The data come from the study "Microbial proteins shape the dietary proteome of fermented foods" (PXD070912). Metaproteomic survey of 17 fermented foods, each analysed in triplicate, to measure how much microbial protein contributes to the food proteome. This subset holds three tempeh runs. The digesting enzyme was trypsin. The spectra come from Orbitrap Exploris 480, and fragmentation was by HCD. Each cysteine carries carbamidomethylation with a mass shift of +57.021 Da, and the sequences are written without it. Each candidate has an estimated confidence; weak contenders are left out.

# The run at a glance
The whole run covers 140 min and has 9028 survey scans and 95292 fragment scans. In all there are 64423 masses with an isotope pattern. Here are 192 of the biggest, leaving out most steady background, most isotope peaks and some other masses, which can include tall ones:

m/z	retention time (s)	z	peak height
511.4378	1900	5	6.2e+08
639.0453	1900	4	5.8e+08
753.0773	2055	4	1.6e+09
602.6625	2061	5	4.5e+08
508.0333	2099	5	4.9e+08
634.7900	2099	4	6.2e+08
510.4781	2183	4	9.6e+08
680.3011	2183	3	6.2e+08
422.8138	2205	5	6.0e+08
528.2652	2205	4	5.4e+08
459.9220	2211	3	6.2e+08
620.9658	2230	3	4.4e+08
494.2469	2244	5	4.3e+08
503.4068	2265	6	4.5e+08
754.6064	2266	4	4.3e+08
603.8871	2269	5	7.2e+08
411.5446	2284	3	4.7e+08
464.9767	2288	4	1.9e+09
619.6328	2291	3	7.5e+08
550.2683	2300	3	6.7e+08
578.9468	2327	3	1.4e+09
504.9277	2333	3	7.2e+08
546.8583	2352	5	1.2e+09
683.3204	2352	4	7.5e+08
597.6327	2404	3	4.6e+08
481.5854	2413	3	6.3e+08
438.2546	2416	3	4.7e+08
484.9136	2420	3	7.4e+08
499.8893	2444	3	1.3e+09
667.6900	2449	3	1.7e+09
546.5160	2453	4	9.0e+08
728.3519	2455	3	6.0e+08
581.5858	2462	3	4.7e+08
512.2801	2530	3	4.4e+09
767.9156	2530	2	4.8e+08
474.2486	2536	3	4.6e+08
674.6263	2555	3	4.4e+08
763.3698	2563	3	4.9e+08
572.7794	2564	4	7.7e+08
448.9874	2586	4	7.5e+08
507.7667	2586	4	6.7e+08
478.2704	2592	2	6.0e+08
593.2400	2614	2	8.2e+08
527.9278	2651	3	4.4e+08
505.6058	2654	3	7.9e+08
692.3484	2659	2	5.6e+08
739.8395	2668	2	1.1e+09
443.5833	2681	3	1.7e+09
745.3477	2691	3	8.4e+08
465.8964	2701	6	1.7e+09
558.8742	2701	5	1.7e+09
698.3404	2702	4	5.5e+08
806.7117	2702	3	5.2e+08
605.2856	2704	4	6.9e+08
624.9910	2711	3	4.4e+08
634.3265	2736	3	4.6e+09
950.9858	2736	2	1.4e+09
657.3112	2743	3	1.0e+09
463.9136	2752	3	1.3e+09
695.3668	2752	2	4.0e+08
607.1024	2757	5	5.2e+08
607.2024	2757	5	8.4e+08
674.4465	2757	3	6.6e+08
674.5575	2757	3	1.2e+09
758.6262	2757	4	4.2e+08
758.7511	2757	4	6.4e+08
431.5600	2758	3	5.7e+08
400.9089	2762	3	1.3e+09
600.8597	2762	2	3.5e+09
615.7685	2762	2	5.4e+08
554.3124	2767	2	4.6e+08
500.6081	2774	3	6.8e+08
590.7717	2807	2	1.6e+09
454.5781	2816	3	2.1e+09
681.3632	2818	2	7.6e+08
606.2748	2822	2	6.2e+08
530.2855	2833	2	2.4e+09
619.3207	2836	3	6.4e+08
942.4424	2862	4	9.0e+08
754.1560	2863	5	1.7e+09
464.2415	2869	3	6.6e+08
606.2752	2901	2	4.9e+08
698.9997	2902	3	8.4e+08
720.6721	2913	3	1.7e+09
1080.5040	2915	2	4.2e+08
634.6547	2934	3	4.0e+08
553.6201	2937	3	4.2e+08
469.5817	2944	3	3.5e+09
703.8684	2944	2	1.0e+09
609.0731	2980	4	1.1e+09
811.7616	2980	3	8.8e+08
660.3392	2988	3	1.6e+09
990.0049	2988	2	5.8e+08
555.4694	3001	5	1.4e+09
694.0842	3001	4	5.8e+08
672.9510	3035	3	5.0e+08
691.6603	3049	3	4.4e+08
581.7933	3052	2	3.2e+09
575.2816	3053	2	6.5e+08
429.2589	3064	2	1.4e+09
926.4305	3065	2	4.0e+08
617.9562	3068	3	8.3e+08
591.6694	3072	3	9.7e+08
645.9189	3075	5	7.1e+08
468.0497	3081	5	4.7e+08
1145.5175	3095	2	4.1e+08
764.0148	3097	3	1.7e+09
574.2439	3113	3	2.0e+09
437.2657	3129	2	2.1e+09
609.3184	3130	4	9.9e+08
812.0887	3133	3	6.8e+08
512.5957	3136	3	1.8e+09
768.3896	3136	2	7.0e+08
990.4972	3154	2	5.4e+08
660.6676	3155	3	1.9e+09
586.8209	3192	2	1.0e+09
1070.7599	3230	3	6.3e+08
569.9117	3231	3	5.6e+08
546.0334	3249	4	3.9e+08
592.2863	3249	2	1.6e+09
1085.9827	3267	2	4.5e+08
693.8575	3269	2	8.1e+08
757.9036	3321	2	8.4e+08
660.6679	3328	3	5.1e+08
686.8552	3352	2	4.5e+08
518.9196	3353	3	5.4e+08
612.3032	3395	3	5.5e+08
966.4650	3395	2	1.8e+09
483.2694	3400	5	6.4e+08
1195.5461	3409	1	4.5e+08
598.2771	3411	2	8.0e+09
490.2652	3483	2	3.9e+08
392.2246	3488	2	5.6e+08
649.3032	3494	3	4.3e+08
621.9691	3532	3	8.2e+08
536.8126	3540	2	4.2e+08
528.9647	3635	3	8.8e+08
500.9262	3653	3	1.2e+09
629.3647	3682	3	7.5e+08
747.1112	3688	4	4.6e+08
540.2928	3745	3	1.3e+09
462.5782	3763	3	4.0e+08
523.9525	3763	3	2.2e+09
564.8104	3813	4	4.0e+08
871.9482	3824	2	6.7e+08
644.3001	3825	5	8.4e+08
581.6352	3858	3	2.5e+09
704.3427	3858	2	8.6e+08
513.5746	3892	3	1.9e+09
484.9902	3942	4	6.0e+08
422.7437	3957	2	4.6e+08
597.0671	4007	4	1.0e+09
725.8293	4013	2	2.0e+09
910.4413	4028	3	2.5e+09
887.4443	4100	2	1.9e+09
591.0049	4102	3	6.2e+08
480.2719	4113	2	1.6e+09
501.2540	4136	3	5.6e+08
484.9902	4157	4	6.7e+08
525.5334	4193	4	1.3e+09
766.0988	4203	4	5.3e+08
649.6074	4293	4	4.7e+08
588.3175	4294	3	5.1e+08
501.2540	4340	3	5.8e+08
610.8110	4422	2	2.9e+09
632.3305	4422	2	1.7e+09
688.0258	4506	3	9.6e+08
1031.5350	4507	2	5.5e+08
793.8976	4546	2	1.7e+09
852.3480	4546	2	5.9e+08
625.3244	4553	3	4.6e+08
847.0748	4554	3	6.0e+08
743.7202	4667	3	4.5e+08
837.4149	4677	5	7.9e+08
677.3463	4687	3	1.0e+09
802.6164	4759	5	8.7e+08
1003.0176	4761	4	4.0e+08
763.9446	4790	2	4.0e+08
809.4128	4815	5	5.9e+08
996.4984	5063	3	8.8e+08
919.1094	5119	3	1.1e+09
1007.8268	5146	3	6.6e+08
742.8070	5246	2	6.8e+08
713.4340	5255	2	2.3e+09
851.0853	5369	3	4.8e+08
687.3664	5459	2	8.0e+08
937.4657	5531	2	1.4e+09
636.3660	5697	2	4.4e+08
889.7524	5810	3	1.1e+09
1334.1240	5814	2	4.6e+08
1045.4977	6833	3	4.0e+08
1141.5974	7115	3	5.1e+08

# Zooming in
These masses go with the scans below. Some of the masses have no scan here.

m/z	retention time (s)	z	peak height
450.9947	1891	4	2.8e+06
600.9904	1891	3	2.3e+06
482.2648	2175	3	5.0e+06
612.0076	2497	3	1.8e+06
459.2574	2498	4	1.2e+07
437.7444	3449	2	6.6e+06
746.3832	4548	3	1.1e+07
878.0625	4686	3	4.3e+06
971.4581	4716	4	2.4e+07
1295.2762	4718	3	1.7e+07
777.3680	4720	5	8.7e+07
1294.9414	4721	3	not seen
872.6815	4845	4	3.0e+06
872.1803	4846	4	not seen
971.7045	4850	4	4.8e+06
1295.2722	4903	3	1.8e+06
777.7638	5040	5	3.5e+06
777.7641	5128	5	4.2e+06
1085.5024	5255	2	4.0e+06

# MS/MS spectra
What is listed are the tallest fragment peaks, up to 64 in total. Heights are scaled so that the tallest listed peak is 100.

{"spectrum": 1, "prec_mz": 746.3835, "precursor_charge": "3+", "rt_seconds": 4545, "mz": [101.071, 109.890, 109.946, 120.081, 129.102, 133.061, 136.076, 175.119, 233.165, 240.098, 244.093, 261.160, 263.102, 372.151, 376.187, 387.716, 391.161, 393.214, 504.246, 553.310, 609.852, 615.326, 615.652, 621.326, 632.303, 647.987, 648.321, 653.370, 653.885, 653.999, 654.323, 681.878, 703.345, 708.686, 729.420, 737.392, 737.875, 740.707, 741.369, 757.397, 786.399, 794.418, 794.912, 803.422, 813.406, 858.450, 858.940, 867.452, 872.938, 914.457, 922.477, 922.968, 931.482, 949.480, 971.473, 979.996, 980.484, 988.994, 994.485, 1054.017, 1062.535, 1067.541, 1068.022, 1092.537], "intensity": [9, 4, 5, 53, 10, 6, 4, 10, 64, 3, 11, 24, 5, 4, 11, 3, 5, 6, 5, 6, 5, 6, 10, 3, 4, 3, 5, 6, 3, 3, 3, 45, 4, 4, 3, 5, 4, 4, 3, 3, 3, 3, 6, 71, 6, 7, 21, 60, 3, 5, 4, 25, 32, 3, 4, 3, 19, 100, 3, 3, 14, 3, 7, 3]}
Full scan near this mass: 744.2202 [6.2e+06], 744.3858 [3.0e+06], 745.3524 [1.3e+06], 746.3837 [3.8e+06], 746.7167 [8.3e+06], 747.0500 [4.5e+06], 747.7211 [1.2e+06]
Putative peptide: LFDQQNEGSIFAISREQVR
Estimated probability: 0.99
Labelled peaks: y1 (175.119), y6++ (387.716), y9++ (553.310), y10++ (609.852), y11++ (653.370), y12++ (681.878), y14++ (803.422), y15++ (867.452), y16++ (931.482), y16+++ (621.326), y17++ (988.994), y18++ (1062.535), y18+++ (708.686), b2 (261.160), b3 (376.187), b4 (504.246), b5 (632.303), y6-NH3 (757.397), y13-H2O++ (737.392), y14-H2O++ (794.418), y14-NH3++ (794.912), y15-H2O++ (858.450), y15-NH3++ (858.940), y16-H2O++ (922.477), y16-NH3++ (922.968), y17-H2O++ (979.996), y17-NH3++ (980.484), y18-NH3++ (1054.017), a2 (233.165), parent-NH3+++ (740.707), int. DQ (244.093), int. FD (263.102), int. DQQ (372.151), int. FDQ (391.161), Q immonium (101.071), F immonium (120.081)

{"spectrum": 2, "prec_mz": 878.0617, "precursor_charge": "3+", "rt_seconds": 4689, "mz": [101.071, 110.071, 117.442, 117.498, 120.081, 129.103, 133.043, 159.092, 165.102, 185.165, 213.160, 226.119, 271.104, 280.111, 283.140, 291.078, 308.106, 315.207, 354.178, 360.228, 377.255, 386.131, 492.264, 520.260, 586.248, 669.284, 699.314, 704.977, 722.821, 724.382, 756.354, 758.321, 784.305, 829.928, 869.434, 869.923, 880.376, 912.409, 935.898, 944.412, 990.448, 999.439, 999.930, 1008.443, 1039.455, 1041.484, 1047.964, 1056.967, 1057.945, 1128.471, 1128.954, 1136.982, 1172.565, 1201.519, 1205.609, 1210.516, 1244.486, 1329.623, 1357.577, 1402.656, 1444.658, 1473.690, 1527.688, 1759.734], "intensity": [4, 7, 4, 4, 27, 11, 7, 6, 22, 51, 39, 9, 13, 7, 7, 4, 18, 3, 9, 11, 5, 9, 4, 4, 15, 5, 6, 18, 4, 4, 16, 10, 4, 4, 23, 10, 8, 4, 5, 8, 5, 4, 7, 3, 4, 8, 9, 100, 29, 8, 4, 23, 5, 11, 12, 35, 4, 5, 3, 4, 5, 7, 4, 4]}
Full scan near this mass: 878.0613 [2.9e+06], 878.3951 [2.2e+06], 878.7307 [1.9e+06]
Putative peptide: LVFCPQQAEDDKCGDIGISIDHD
Estimated probability: 0.99
Labelled peaks: y2 (271.104), y3 (386.131), y5 (586.248), y7 (756.354), y8 (869.434), y10 (1041.484), y11 (1201.519), y12 (1329.623), y13 (1444.658), y13++ (722.821), y16 (1759.734), y16++ (880.376), y17++ (944.412), y18++ (1008.443), y19++ (1056.967), y20++ (1136.982), y20+++ (758.321), y21++ (1210.516), b2 (213.160), b3 (360.228), b4 (520.260), y17-NH3++ (935.898), y18-H2O++ (999.439), y18-NH3++ (999.930), y19-H2O++ (1047.964), y20-NH3++ (1128.471), a2 (185.165), a4 (492.264), int. PQ (226.119), int. FC-CO (280.111), int. FC (308.106), int. PQQ (354.178), int. PQQAED (669.284), Q immonium (101.071), H immonium (110.071), F immonium (120.081), C(cam) immonium (133.043)

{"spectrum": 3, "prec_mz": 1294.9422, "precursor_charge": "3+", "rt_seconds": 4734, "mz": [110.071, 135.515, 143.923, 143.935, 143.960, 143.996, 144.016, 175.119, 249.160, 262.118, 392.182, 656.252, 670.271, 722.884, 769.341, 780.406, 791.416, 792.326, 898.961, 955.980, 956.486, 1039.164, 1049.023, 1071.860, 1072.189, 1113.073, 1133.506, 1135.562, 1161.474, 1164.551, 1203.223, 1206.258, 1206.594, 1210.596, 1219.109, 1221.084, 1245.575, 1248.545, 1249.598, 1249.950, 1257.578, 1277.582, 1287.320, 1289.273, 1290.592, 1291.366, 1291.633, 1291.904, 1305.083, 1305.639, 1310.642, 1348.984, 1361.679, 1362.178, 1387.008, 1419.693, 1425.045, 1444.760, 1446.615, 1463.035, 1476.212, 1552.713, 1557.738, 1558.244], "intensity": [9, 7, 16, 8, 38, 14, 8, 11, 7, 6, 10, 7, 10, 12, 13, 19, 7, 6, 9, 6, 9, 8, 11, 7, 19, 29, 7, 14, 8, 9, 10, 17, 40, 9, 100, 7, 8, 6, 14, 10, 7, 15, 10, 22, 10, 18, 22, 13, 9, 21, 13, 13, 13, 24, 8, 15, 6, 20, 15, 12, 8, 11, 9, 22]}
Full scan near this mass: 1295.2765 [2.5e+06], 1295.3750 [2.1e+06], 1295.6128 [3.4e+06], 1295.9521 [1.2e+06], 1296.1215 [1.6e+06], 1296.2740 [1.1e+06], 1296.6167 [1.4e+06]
Putative peptide: IYDYDVYNDLGDPDKGENHARPVLGGNDTFPYPR
Estimated probability: 0.90
Labelled peaks: y1 (175.119), y6 (780.406), y16++ (898.961), y17++ (955.980), y19++ (1049.023), y20++ (1113.073), y22++ (1219.109), y25++ (1361.679), y27++ (1476.212), y28++ (1557.738), y31+++ (1164.551), b3 (392.182), b5 (670.271), b6 (769.341), b9 (1161.474), b12 (1446.615), y22-NH3++ (1210.596), a2 (249.160), parent-NH3+++ (1289.273), H immonium (110.071), y17++ M+1 (956.486), y25++ M+1 (1362.178), y28++ M+1 (1558.244)

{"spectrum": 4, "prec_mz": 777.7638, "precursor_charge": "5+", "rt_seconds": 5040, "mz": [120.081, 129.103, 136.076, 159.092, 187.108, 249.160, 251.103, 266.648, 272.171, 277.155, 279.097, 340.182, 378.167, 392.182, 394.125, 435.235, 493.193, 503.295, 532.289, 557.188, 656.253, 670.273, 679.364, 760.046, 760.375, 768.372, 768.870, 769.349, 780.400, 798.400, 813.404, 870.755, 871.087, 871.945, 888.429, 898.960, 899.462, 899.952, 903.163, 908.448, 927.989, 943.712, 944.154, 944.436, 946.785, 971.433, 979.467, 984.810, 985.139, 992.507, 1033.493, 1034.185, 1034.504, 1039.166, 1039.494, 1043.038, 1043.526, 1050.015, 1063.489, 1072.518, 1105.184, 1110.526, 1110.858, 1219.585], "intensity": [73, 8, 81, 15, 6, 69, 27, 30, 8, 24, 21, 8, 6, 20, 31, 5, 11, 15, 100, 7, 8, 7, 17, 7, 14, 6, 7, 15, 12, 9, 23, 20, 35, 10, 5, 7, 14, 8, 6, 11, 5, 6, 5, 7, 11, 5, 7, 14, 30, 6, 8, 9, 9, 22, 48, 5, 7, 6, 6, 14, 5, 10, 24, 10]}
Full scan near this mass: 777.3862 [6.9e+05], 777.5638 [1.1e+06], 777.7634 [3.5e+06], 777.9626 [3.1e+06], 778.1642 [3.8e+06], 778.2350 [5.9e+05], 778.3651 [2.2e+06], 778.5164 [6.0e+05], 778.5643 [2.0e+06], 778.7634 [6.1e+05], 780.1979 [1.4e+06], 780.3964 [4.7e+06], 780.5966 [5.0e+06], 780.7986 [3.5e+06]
Putative peptide: IYDYDVYNDLGDPDKGEN[Deamidated]HARPVLGGNDTFPYPR as its M+1 isotope
Estimated probability: 0.30
Lower-ranked matches: IYDYDVYN[Deamidated]DLGDPDKGENHARPVLGGNDTFPYPR as its M+1 isotope 0.20; IYDYDVYNDLGDPDKGEN[Deamidated]HARPVLGGN[Deamidated]DTFPYPR 0.15; IYDYDVYN[Deamidated]DLGDPDKGENHARPVLGGN[Deamidated]DTFPYPR 0.10
Labelled peaks, taking the likeliest candidate: y2 (272.171), y3 (435.235), y4 (532.289), y4++ (266.648), y5 (679.364), y5++ (340.182), y6 (780.400), y16++ (898.960), y22++ (1219.585), y22+++ (813.404), y24+++ (870.755), y25+++ (908.448), y26+++ (946.785), y27+++ (984.810), y28+++ (1039.166), y30+++ (1110.526), b2 (277.155), b3 (392.182), b5 (670.273), b6 (769.349), a2 (249.160), int. YD-CO (251.103), int. YD (279.097), int. YDV (378.167), int. DYD (394.125), int. DYDV (493.193), int. YDYD (557.188), F immonium (120.081), Y immonium (136.076), y24+++ M+1 (871.087), y16++ M+1 (899.462), y27+++ M+1 (985.139), y28+++ M+1 (1039.494), y30+++ M+1 (1110.858)

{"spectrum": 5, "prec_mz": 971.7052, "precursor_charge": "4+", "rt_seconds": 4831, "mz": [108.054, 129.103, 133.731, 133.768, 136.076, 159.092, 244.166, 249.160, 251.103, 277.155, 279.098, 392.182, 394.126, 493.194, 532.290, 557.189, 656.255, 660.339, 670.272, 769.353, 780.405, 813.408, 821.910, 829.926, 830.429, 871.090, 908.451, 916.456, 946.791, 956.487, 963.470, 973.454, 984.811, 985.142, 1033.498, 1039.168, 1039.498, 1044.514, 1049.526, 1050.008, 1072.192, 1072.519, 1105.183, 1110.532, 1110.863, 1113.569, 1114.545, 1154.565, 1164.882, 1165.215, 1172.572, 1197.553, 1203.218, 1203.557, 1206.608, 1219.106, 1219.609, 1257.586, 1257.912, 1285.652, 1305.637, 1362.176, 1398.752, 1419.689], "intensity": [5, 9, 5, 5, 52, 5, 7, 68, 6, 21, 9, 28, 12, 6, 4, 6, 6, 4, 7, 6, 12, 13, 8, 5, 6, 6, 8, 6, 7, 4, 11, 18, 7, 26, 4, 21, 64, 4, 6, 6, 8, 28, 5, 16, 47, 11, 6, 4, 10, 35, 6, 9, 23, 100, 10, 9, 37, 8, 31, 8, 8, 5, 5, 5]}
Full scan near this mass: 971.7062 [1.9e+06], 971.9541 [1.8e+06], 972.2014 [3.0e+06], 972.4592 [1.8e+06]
Against scan 3, the neutral mass is about 0.99 Da heavier. Shared peaks include scan 3's b3, b5, b6 and y6. Shifted by that mass, divided by the ion's charge: that scan's y17++ to 956.487, y19++ to 1049.526, y20++ to 1113.569, y22++ to 1219.609, y25++ to 1362.176.
Putative peptide: IYDYDVYNDLGDPDKGEN[Deamidated]HARPVLGGNDTFPYPR
Estimated probability: 0.70
Lower-ranked matches: IYDYDVYNDLGDPDKGENHARPVLGGN[Deamidated]DTFPYPR 0.20
Same sequence; the site is what is uncertain.
Labelled peaks, taking the likeliest candidate: y4 (532.290), y6 (780.405), y15++ (830.429), y17++ (956.487), y19++ (1049.526), y20++ (1113.569), y22++ (1219.609), y22+++ (813.408), y24++ (1305.637), y25++ (1362.176), y25+++ (908.451), y26++ (1419.689), y26+++ (946.791), y27+++ (984.811), y28+++ (1039.168), y29+++ (1072.192), y30+++ (1110.532), y31+++ (1164.882), y32+++ (1203.218), y33+++ (1257.586), b2 (277.155), b3 (392.182), b5 (670.272), b6 (769.353), a2 (249.160), int. DYD (394.126), Y immonium (136.076), y28+++ M+1 (1039.498), y29+++ M+1 (1072.519), y30+++ M+1 (1110.863), y31+++ M+1 (1165.215), y33+++ M+1 (1257.912)

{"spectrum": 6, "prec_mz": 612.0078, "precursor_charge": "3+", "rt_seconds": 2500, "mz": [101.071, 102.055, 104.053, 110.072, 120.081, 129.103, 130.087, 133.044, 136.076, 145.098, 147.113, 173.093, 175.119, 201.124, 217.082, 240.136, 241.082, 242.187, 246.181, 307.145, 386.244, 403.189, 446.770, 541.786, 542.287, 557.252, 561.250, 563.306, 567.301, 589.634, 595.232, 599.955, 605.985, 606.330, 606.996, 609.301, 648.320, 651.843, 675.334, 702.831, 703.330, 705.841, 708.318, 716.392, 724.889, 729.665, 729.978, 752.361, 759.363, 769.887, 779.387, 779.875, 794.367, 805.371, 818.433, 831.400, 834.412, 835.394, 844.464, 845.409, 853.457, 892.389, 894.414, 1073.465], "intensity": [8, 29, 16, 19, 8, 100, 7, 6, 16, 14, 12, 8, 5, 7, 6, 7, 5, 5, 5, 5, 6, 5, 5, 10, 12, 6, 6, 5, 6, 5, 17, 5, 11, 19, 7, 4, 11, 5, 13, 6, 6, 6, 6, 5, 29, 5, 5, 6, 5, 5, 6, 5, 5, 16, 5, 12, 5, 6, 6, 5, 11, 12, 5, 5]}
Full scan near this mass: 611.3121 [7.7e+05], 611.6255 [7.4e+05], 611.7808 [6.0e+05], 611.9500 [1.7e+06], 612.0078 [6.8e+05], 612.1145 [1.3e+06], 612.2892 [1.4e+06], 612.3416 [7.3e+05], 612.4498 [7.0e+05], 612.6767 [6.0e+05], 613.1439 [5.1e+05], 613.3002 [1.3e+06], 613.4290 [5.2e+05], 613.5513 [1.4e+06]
Putative peptide: KGSIPGVTSDHMKLHVK
Estimated probability: 0.90
Labelled peaks: y1 (147.113), y2 (246.181), y7++ (446.770), y13++ (724.889), y16++ (853.457), b4 (386.244), b16++ (844.464), y1-H2O (129.103), y1-NH3 (130.087), parent-NH3+++ (606.330), M immonium (104.053), H immonium (110.072)

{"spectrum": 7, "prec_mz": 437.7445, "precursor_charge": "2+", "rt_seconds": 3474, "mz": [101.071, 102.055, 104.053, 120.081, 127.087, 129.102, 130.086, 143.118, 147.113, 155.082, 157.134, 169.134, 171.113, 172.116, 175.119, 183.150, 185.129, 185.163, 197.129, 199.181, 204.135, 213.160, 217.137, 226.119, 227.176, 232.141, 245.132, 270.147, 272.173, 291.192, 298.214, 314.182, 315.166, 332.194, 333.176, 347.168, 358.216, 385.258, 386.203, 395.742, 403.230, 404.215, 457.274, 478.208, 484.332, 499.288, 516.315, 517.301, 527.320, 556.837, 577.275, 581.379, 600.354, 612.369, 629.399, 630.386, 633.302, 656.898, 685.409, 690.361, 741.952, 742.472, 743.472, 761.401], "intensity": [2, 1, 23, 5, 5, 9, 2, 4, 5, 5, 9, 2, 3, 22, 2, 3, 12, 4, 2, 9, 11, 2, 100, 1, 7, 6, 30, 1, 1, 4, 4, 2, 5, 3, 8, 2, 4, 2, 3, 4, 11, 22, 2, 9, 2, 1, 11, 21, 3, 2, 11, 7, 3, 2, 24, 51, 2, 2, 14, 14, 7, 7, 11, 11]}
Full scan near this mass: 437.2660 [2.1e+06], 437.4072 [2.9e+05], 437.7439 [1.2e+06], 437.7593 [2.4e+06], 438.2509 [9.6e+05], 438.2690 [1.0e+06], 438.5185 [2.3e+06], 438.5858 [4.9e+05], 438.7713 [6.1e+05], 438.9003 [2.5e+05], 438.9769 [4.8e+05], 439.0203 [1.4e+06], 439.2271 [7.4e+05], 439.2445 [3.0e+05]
Putative peptide: IALVMDGR
Estimated probability: 0.99
Labelled peaks: y1 (175.119), y2 (232.141), y3 (347.168), y4 (478.208), y5 (577.275), y6 (690.361), y7 (761.401), b2 (185.129), b3 (298.214), a2 (157.134), M immonium (104.053)

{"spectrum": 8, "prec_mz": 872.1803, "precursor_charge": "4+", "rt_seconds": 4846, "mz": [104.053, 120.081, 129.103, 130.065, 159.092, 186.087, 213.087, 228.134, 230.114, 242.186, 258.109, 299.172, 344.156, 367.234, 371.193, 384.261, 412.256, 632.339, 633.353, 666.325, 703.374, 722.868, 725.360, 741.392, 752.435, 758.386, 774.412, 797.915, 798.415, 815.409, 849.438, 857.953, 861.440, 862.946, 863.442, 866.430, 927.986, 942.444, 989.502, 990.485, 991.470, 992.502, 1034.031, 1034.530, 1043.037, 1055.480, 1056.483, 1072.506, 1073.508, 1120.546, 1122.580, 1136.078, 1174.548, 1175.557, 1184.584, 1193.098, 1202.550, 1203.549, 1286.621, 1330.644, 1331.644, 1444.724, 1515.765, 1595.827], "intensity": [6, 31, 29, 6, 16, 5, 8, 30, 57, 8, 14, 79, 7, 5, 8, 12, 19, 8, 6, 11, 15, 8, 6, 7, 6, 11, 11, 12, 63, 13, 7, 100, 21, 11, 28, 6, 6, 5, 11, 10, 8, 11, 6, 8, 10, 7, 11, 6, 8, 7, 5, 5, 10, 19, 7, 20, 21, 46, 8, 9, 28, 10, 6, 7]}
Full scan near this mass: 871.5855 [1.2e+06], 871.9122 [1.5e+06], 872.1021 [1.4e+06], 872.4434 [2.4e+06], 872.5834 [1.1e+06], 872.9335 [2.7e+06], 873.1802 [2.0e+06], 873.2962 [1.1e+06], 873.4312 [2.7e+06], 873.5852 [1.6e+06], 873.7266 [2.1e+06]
Putative peptide: not identified

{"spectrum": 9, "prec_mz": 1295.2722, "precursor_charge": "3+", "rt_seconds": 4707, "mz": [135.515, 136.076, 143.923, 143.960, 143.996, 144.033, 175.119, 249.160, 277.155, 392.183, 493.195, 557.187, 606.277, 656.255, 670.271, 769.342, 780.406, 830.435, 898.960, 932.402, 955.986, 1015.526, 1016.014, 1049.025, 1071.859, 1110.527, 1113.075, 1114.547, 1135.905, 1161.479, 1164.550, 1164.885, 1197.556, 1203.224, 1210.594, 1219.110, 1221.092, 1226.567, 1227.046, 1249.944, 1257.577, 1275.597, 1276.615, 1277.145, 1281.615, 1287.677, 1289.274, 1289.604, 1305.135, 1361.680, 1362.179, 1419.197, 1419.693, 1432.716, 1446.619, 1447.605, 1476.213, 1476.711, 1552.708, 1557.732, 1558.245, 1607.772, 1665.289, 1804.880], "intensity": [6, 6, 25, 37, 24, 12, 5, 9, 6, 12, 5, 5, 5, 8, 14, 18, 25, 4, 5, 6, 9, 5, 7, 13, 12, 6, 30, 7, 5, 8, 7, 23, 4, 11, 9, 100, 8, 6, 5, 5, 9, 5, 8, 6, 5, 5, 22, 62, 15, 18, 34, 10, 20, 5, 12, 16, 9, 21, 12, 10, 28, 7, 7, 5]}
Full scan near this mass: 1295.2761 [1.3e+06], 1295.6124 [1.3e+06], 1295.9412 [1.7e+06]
Against scan 3, the neutral mass is about 0.99 Da heavier. Recurring here: scan 3's y1, y6, y16++, y17++, y19++, y20++, y22++ and y25++. Shifted by that mass, divided by the ion's charge: scan 3's b12 to 1447.605, y27++ to 1476.711, y28++ to 1558.245, y31+++ to 1164.885.
Putative peptide: IYDYDVYN[Deamidated]DLGDPDKGENHARPVLGGNDTFPYPR
Estimated probability: 0.60
Lower-ranked matches: IYDYDVYNDLGDPDKGENHARPVLGGNDTFPYPR as its M+1 isotope 0.25
The 1 Da shift has two readings: isotope or deamidation.
Labelled peaks, taking the likeliest candidate: y1 (175.119), y6 (780.406), y13 (1432.716), y15++ (830.435), y16++ (898.960), y17++ (955.986), y19++ (1049.025), y20++ (1113.075), y22++ (1219.110), y23++ (1276.615), y24++ (1305.135), y25++ (1361.680), y26++ (1419.197), y27++ (1476.711), y28++ (1558.245), y29++ (1607.772), y30++ (1665.289), y31+++ (1164.885), y32+++ (1203.224), y33+++ (1257.577), b2 (277.155), b3 (392.183), b5 (670.271), b6 (769.342), b7 (932.402), b12 (1447.605), b28++ (1552.708), y22-NH3++ (1210.594), a2 (249.160), parent-H2O+++ (1289.274), parent-NH3+++ (1289.604), int. DYDV (493.195), int. YDYD (557.187), Y immonium (136.076), y25++ M+1 (1362.179), y26++ M+1 (1419.693)

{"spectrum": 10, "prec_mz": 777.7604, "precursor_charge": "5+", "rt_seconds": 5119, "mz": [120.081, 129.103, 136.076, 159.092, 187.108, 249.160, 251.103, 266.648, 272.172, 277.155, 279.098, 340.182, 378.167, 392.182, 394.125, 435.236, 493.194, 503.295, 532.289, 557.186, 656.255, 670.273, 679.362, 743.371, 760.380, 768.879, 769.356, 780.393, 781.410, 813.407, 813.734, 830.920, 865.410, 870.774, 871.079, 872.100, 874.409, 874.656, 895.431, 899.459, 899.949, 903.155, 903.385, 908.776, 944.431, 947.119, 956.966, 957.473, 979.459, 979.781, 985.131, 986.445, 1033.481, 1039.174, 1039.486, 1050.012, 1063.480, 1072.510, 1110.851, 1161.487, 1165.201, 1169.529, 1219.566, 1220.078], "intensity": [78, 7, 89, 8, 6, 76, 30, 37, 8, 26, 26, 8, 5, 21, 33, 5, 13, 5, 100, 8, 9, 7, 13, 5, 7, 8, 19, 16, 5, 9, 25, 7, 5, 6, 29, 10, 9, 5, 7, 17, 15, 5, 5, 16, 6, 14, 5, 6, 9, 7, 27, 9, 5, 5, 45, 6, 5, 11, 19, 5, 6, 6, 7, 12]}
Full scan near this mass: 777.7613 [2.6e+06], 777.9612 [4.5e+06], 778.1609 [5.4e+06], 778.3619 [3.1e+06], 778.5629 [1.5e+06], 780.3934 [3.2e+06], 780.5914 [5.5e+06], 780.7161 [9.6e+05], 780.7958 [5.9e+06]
Against scan 3, this peptide measures about 1.96 Da heavier. Recurring here: that scan's b3, b5 and b9. Moved by the same mass, divided by the ion's charge: that scan's y17++ to 956.966, y19++ to 1050.012, y22++ to 1220.078, y31+++ to 1165.201.
Putative peptide: IYDYDVYNDLGDPDKGEN[Deamidated]HARPVLGGN[Deamidated]DTFPYPR
Estimated probability: 0.90
Labelled peaks: y2 (272.172), y3 (435.236), y4 (532.289), y4++ (266.648), y5 (679.362), y5++ (340.182), y7 (895.431), y15++ (830.920), y16++ (899.459), y17++ (956.966), y19++ (1050.012), y22++ (1220.078), y22+++ (813.734), y24+++ (871.079), y25+++ (908.776), y26+++ (947.119), y27+++ (985.131), y28+++ (1039.486), y29+++ (1072.510), y30+++ (1110.851), y31+++ (1165.201), b2 (277.155), b3 (392.182), b5 (670.273), b9 (1161.487), y11-H2O (1219.566), a2 (249.160), int. YD-CO (251.103), int. YD (279.098), int. YDV (378.167), int. DYD (394.125), int. DYDV (493.194), int. YDYD (557.186), F immonium (120.081), Y immonium (136.076), y17++ M+1 (957.473)

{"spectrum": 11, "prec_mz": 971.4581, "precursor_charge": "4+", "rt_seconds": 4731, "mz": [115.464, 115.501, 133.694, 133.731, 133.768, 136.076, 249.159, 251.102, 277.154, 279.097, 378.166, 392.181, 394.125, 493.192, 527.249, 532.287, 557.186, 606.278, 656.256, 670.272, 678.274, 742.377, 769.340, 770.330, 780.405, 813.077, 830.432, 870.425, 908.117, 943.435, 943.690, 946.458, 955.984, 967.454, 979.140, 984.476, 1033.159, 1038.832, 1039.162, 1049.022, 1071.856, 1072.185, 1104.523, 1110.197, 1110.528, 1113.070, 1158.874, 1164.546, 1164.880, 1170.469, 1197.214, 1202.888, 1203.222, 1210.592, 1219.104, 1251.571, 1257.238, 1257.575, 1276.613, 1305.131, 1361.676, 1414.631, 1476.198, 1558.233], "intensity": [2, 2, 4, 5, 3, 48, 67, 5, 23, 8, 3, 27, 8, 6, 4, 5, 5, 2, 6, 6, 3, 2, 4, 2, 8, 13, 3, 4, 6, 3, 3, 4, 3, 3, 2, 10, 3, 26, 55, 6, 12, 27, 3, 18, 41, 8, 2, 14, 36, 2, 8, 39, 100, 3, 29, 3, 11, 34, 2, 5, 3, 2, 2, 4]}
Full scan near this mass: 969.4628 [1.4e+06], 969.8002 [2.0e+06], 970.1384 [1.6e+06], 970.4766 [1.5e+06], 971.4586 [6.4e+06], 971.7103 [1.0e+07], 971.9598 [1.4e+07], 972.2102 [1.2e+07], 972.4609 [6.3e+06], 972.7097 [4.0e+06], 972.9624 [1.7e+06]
The same neutral mass as scan 3, at another charge and at about the same time. Shared peaks include scan 3's y6, y17++, y19++, y20++, y22++, y25++, y27++ and y31+++.
Putative peptide: IYDYDVYNDLGDPDKGENHARPVLGGNDTFPYPR
Estimated probability: 0.99
Labelled peaks: y4 (532.287), y6 (780.405), y15++ (830.432), y17++ (955.984), y19++ (1049.022), y20++ (1113.070), y20+++ (742.377), y22++ (1219.104), y22+++ (813.077), y23++ (1276.613), y24++ (1305.131), y24+++ (870.425), y25++ (1361.676), y25+++ (908.117), y26+++ (946.458), y27++ (1476.198), y27+++ (984.476), y28+++ (1038.832), y29+++ (1071.856), y30+++ (1110.197), y31+++ (1164.546), y32+++ (1202.888), y33+++ (1257.238), b2 (277.154), b3 (392.181), b5 (670.272), b6 (769.340), y22-NH3++ (1210.592), a2 (249.159), int. YD-CO (251.102), int. YD (279.097), int. YDV (378.166), int. DYD (394.125), int. DYDV (493.192), int. PDKGE (527.249), int. YDYD (557.186), Y immonium (136.076), y28+++ M+1 (1039.162), y29+++ M+1 (1072.185), y30+++ M+1 (1110.528), y31+++ M+1 (1164.880), y32+++ M+1 (1203.222), y33+++ M+1 (1257.575)

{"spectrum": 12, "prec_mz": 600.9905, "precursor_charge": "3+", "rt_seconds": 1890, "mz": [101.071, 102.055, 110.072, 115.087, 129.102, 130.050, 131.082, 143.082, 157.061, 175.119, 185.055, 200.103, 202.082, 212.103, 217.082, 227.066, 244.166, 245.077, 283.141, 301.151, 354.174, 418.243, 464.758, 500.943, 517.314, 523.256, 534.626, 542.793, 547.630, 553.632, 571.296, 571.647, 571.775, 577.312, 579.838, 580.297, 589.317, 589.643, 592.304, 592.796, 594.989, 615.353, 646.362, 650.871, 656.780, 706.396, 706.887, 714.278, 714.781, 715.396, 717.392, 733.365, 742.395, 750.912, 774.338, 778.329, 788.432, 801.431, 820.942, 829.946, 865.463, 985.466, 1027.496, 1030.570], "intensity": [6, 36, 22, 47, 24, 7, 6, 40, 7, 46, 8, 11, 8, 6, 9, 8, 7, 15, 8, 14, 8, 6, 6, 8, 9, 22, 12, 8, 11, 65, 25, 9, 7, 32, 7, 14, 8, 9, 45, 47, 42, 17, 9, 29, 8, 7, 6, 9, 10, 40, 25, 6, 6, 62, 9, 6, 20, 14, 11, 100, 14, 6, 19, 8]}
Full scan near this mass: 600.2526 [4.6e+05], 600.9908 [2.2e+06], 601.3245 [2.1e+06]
Putative peptide: AAGTAEAAKNKAAEVKDR
Estimated probability: 0.99
Labelled peaks: y1 (175.119), y3 (418.243), y4 (517.314), y5 (646.362), y6 (717.392), y7 (788.432), y9 (1030.570), y10++ (579.838), y11++ (615.353), y12++ (650.871), y13++ (715.396), y14++ (750.912), y15++ (801.431), y15+++ (534.626), y16++ (829.946), y16+++ (553.632), y17++ (865.463), y17+++ (577.312), b2 (143.082), b3 (200.103), b4 (301.151), b12++ (542.793), y13-H2O++ (706.396), y13-NH3++ (706.887), y14-NH3++ (742.395), y16-H2O++ (820.942), b4-H2O (283.141), b5-H2O (354.174), a2 (115.087), parent-H2O+++ (594.989), E immonium (102.055)

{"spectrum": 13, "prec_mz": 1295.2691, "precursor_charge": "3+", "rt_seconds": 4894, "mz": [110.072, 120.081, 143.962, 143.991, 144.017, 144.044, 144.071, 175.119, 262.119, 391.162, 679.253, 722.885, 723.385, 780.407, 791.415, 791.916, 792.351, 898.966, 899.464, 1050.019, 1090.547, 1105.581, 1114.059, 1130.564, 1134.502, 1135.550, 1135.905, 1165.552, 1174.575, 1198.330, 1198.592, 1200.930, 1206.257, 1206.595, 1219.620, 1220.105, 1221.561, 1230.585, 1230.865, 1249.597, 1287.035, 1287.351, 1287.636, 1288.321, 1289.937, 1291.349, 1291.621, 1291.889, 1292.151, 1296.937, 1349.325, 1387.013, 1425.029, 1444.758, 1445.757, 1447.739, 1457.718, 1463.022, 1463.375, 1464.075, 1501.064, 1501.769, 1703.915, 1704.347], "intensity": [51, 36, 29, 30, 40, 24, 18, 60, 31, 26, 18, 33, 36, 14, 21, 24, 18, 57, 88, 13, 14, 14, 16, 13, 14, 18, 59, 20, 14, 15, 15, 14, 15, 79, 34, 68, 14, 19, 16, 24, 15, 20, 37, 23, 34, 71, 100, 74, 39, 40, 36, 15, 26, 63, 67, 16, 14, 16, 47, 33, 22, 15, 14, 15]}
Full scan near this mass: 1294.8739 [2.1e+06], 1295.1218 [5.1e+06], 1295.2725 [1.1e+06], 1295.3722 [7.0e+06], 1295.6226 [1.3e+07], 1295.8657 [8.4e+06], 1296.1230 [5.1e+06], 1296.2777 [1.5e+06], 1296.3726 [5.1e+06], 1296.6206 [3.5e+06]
Putative peptide: unknown

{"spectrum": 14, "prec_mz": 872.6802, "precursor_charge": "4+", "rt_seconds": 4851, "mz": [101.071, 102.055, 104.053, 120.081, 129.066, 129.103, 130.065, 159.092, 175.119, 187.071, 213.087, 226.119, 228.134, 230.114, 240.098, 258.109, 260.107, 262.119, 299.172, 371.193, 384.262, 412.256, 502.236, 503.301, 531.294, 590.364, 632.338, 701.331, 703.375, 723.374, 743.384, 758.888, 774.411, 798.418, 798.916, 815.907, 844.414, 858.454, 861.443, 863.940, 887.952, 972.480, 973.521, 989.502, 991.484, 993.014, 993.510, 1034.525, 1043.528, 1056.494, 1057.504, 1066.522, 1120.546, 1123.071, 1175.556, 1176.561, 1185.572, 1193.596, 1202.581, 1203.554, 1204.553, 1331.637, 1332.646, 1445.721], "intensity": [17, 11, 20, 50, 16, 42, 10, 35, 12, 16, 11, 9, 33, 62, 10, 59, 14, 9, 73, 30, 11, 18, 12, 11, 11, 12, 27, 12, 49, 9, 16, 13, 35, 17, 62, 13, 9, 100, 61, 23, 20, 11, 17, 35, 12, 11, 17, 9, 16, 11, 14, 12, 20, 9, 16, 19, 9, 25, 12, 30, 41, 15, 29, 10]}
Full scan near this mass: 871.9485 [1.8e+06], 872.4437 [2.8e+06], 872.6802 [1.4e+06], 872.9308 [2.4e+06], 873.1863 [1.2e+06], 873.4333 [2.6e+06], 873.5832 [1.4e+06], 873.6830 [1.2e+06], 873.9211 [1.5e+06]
Putative peptide: DAALMQATENQALGQTQKGGPASVMQSAATENLR
Estimated probability: 0.90
Labelled peaks: y1 (175.119), y4 (531.294), y5 (632.338), y6 (703.375), y7 (774.411), y8 (861.443), y9 (989.502), y10 (1120.546), b2 (187.071), b3 (258.109), b4 (371.193), b5 (502.236), b7 (701.331), y8-NH3 (844.414), y9-NH3 (972.480), y11-NH3 (1202.581), b3-H2O (240.098), a3 (230.114), int. GPA (226.119), int. LGQ (299.172), Q immonium (101.071), E immonium (102.055), M immonium (104.053)

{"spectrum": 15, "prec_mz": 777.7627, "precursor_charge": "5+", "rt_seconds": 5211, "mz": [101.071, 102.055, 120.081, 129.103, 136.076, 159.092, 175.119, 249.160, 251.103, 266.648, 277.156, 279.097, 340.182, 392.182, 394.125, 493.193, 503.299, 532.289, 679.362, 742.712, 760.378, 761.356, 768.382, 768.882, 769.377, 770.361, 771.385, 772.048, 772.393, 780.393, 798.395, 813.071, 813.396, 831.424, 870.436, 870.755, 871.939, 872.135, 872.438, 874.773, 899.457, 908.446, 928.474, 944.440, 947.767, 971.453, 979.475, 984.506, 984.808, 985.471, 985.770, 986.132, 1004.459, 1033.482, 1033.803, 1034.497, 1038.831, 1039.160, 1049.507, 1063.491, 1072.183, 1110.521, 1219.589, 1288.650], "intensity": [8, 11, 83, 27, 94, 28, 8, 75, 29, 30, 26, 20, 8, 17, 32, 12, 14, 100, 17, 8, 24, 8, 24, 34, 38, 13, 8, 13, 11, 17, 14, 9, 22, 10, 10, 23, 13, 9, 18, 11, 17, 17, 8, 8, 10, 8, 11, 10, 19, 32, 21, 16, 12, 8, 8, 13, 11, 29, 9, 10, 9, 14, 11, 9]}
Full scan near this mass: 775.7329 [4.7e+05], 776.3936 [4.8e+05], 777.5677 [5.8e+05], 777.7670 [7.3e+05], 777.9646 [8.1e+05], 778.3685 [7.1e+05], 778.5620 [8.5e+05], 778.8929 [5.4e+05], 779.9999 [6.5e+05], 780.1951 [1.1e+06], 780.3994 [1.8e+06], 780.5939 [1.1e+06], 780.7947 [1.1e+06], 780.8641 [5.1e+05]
Putative peptide: IYDYDVYNDLGDPDKGENHARPVLGGN[Deamidated]DTFPYPR as its M+1 isotope
Estimated probability: 0.45
Lower-ranked matches: IYDYDVYN[Deamidated]DLGDPDKGENHARPVLGGN[Deamidated]DTFPYPR 0.30
The 1 Da shift has two readings: isotope or deamidation.
Labelled peaks, taking the likeliest candidate: y1 (175.119), y4 (532.289), y4++ (266.648), y5 (679.362), y5++ (340.182), y6 (780.393), y16++ (899.457), y19++ (1049.507), y20+++ (742.712), y22++ (1219.589), y22+++ (813.396), y24+++ (870.755), y25+++ (908.446), y27+++ (984.808), y28+++ (1039.160), y29+++ (1072.183), y30+++ (1110.521), b2 (277.156), b3 (392.182), a2 (249.160), int. YD-CO (251.103), int. YD (279.097), int. DYD (394.125), int. DYDV (493.193), E immonium (102.055), F immonium (120.081), Y immonium (136.076)

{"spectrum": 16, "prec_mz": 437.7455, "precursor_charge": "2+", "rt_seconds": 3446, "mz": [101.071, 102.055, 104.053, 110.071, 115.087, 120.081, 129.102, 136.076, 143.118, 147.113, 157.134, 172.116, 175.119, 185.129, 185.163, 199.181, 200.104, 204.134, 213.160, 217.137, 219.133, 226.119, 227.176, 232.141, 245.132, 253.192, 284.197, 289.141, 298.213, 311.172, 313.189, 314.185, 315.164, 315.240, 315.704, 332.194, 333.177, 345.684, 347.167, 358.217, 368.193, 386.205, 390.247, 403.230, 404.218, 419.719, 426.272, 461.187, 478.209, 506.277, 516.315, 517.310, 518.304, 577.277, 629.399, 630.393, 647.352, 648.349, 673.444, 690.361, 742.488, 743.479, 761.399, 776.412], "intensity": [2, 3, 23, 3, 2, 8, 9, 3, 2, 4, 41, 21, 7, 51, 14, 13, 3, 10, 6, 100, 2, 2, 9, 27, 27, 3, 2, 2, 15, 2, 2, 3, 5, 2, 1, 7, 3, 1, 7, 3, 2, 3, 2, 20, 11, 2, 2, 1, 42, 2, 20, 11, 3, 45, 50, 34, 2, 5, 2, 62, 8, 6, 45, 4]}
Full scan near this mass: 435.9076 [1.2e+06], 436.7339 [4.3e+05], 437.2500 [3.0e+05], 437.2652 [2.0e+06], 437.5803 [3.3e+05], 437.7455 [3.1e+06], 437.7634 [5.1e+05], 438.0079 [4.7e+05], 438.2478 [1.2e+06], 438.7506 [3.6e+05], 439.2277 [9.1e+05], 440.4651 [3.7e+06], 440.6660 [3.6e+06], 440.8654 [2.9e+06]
Same precursor as scan 7 and at about the same time. Shared peaks include that scan's b3, y1, y2, y3, y4, y5, y6 and y7.
Putative peptide: IALVMDGR
Estimated probability: 0.98
Labelled peaks: y1 (175.119), y2 (232.141), y3 (347.167), y4 (478.209), y5 (577.277), y5++ (289.141), y6 (690.361), y6++ (345.684), y7 (761.399), b2 (185.129), b3 (298.213), y4-NH3 (461.187), a2 (157.134), int. LV-CO (185.163), int. LV (213.160), int. ALV (284.197), M immonium (104.053)

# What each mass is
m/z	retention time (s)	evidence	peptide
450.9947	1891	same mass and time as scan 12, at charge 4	AAGTAEAAKNKAAEVKDR
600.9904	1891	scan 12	AAGTAEAAKNKAAEVKDR
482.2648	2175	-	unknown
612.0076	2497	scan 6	KGSIPGVTSDHMKLHVK
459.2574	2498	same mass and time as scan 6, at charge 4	KGSIPGVTSDHMKLHVK
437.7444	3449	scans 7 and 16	IALVMDGR
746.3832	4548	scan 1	LFDQQNEGSIFAISREQVR
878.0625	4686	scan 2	LVFCPQQAEDDKCGDIGISIDHD
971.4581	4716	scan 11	IYDYDVYNDLGDPDKGENHARPVLGGNDTFPYPR
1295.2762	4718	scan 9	IYDYDVYN[Deamidated]DLGDPDKGENHARPVLGGNDTFPYPR (uncertain)
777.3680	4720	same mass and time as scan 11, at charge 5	IYDYDVYNDLGDPDKGENHARPVLGGNDTFPYPR
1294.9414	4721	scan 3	IYDYDVYNDLGDPDKGENHARPVLGGNDTFPYPR
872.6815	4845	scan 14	DAALMQATENQALGQTQKGGPASVMQSAATENLR
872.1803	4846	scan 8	unknown
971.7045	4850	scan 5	IYDYDVYNDLGDPDKGEN[Deamidated]HARPVLGGNDTFPYPR (site uncertain)
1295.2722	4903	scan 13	unknown
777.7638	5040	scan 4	IYDYDVYNDLGDPDKGEN[Deamidated]HARPVLGGNDTFPYPR as its M+1 isotope (only a guess)
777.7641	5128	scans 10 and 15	IYDYDVYNDLGDPDKGEN[Deamidated]HARPVLGGN[Deamidated]DTFPYPR
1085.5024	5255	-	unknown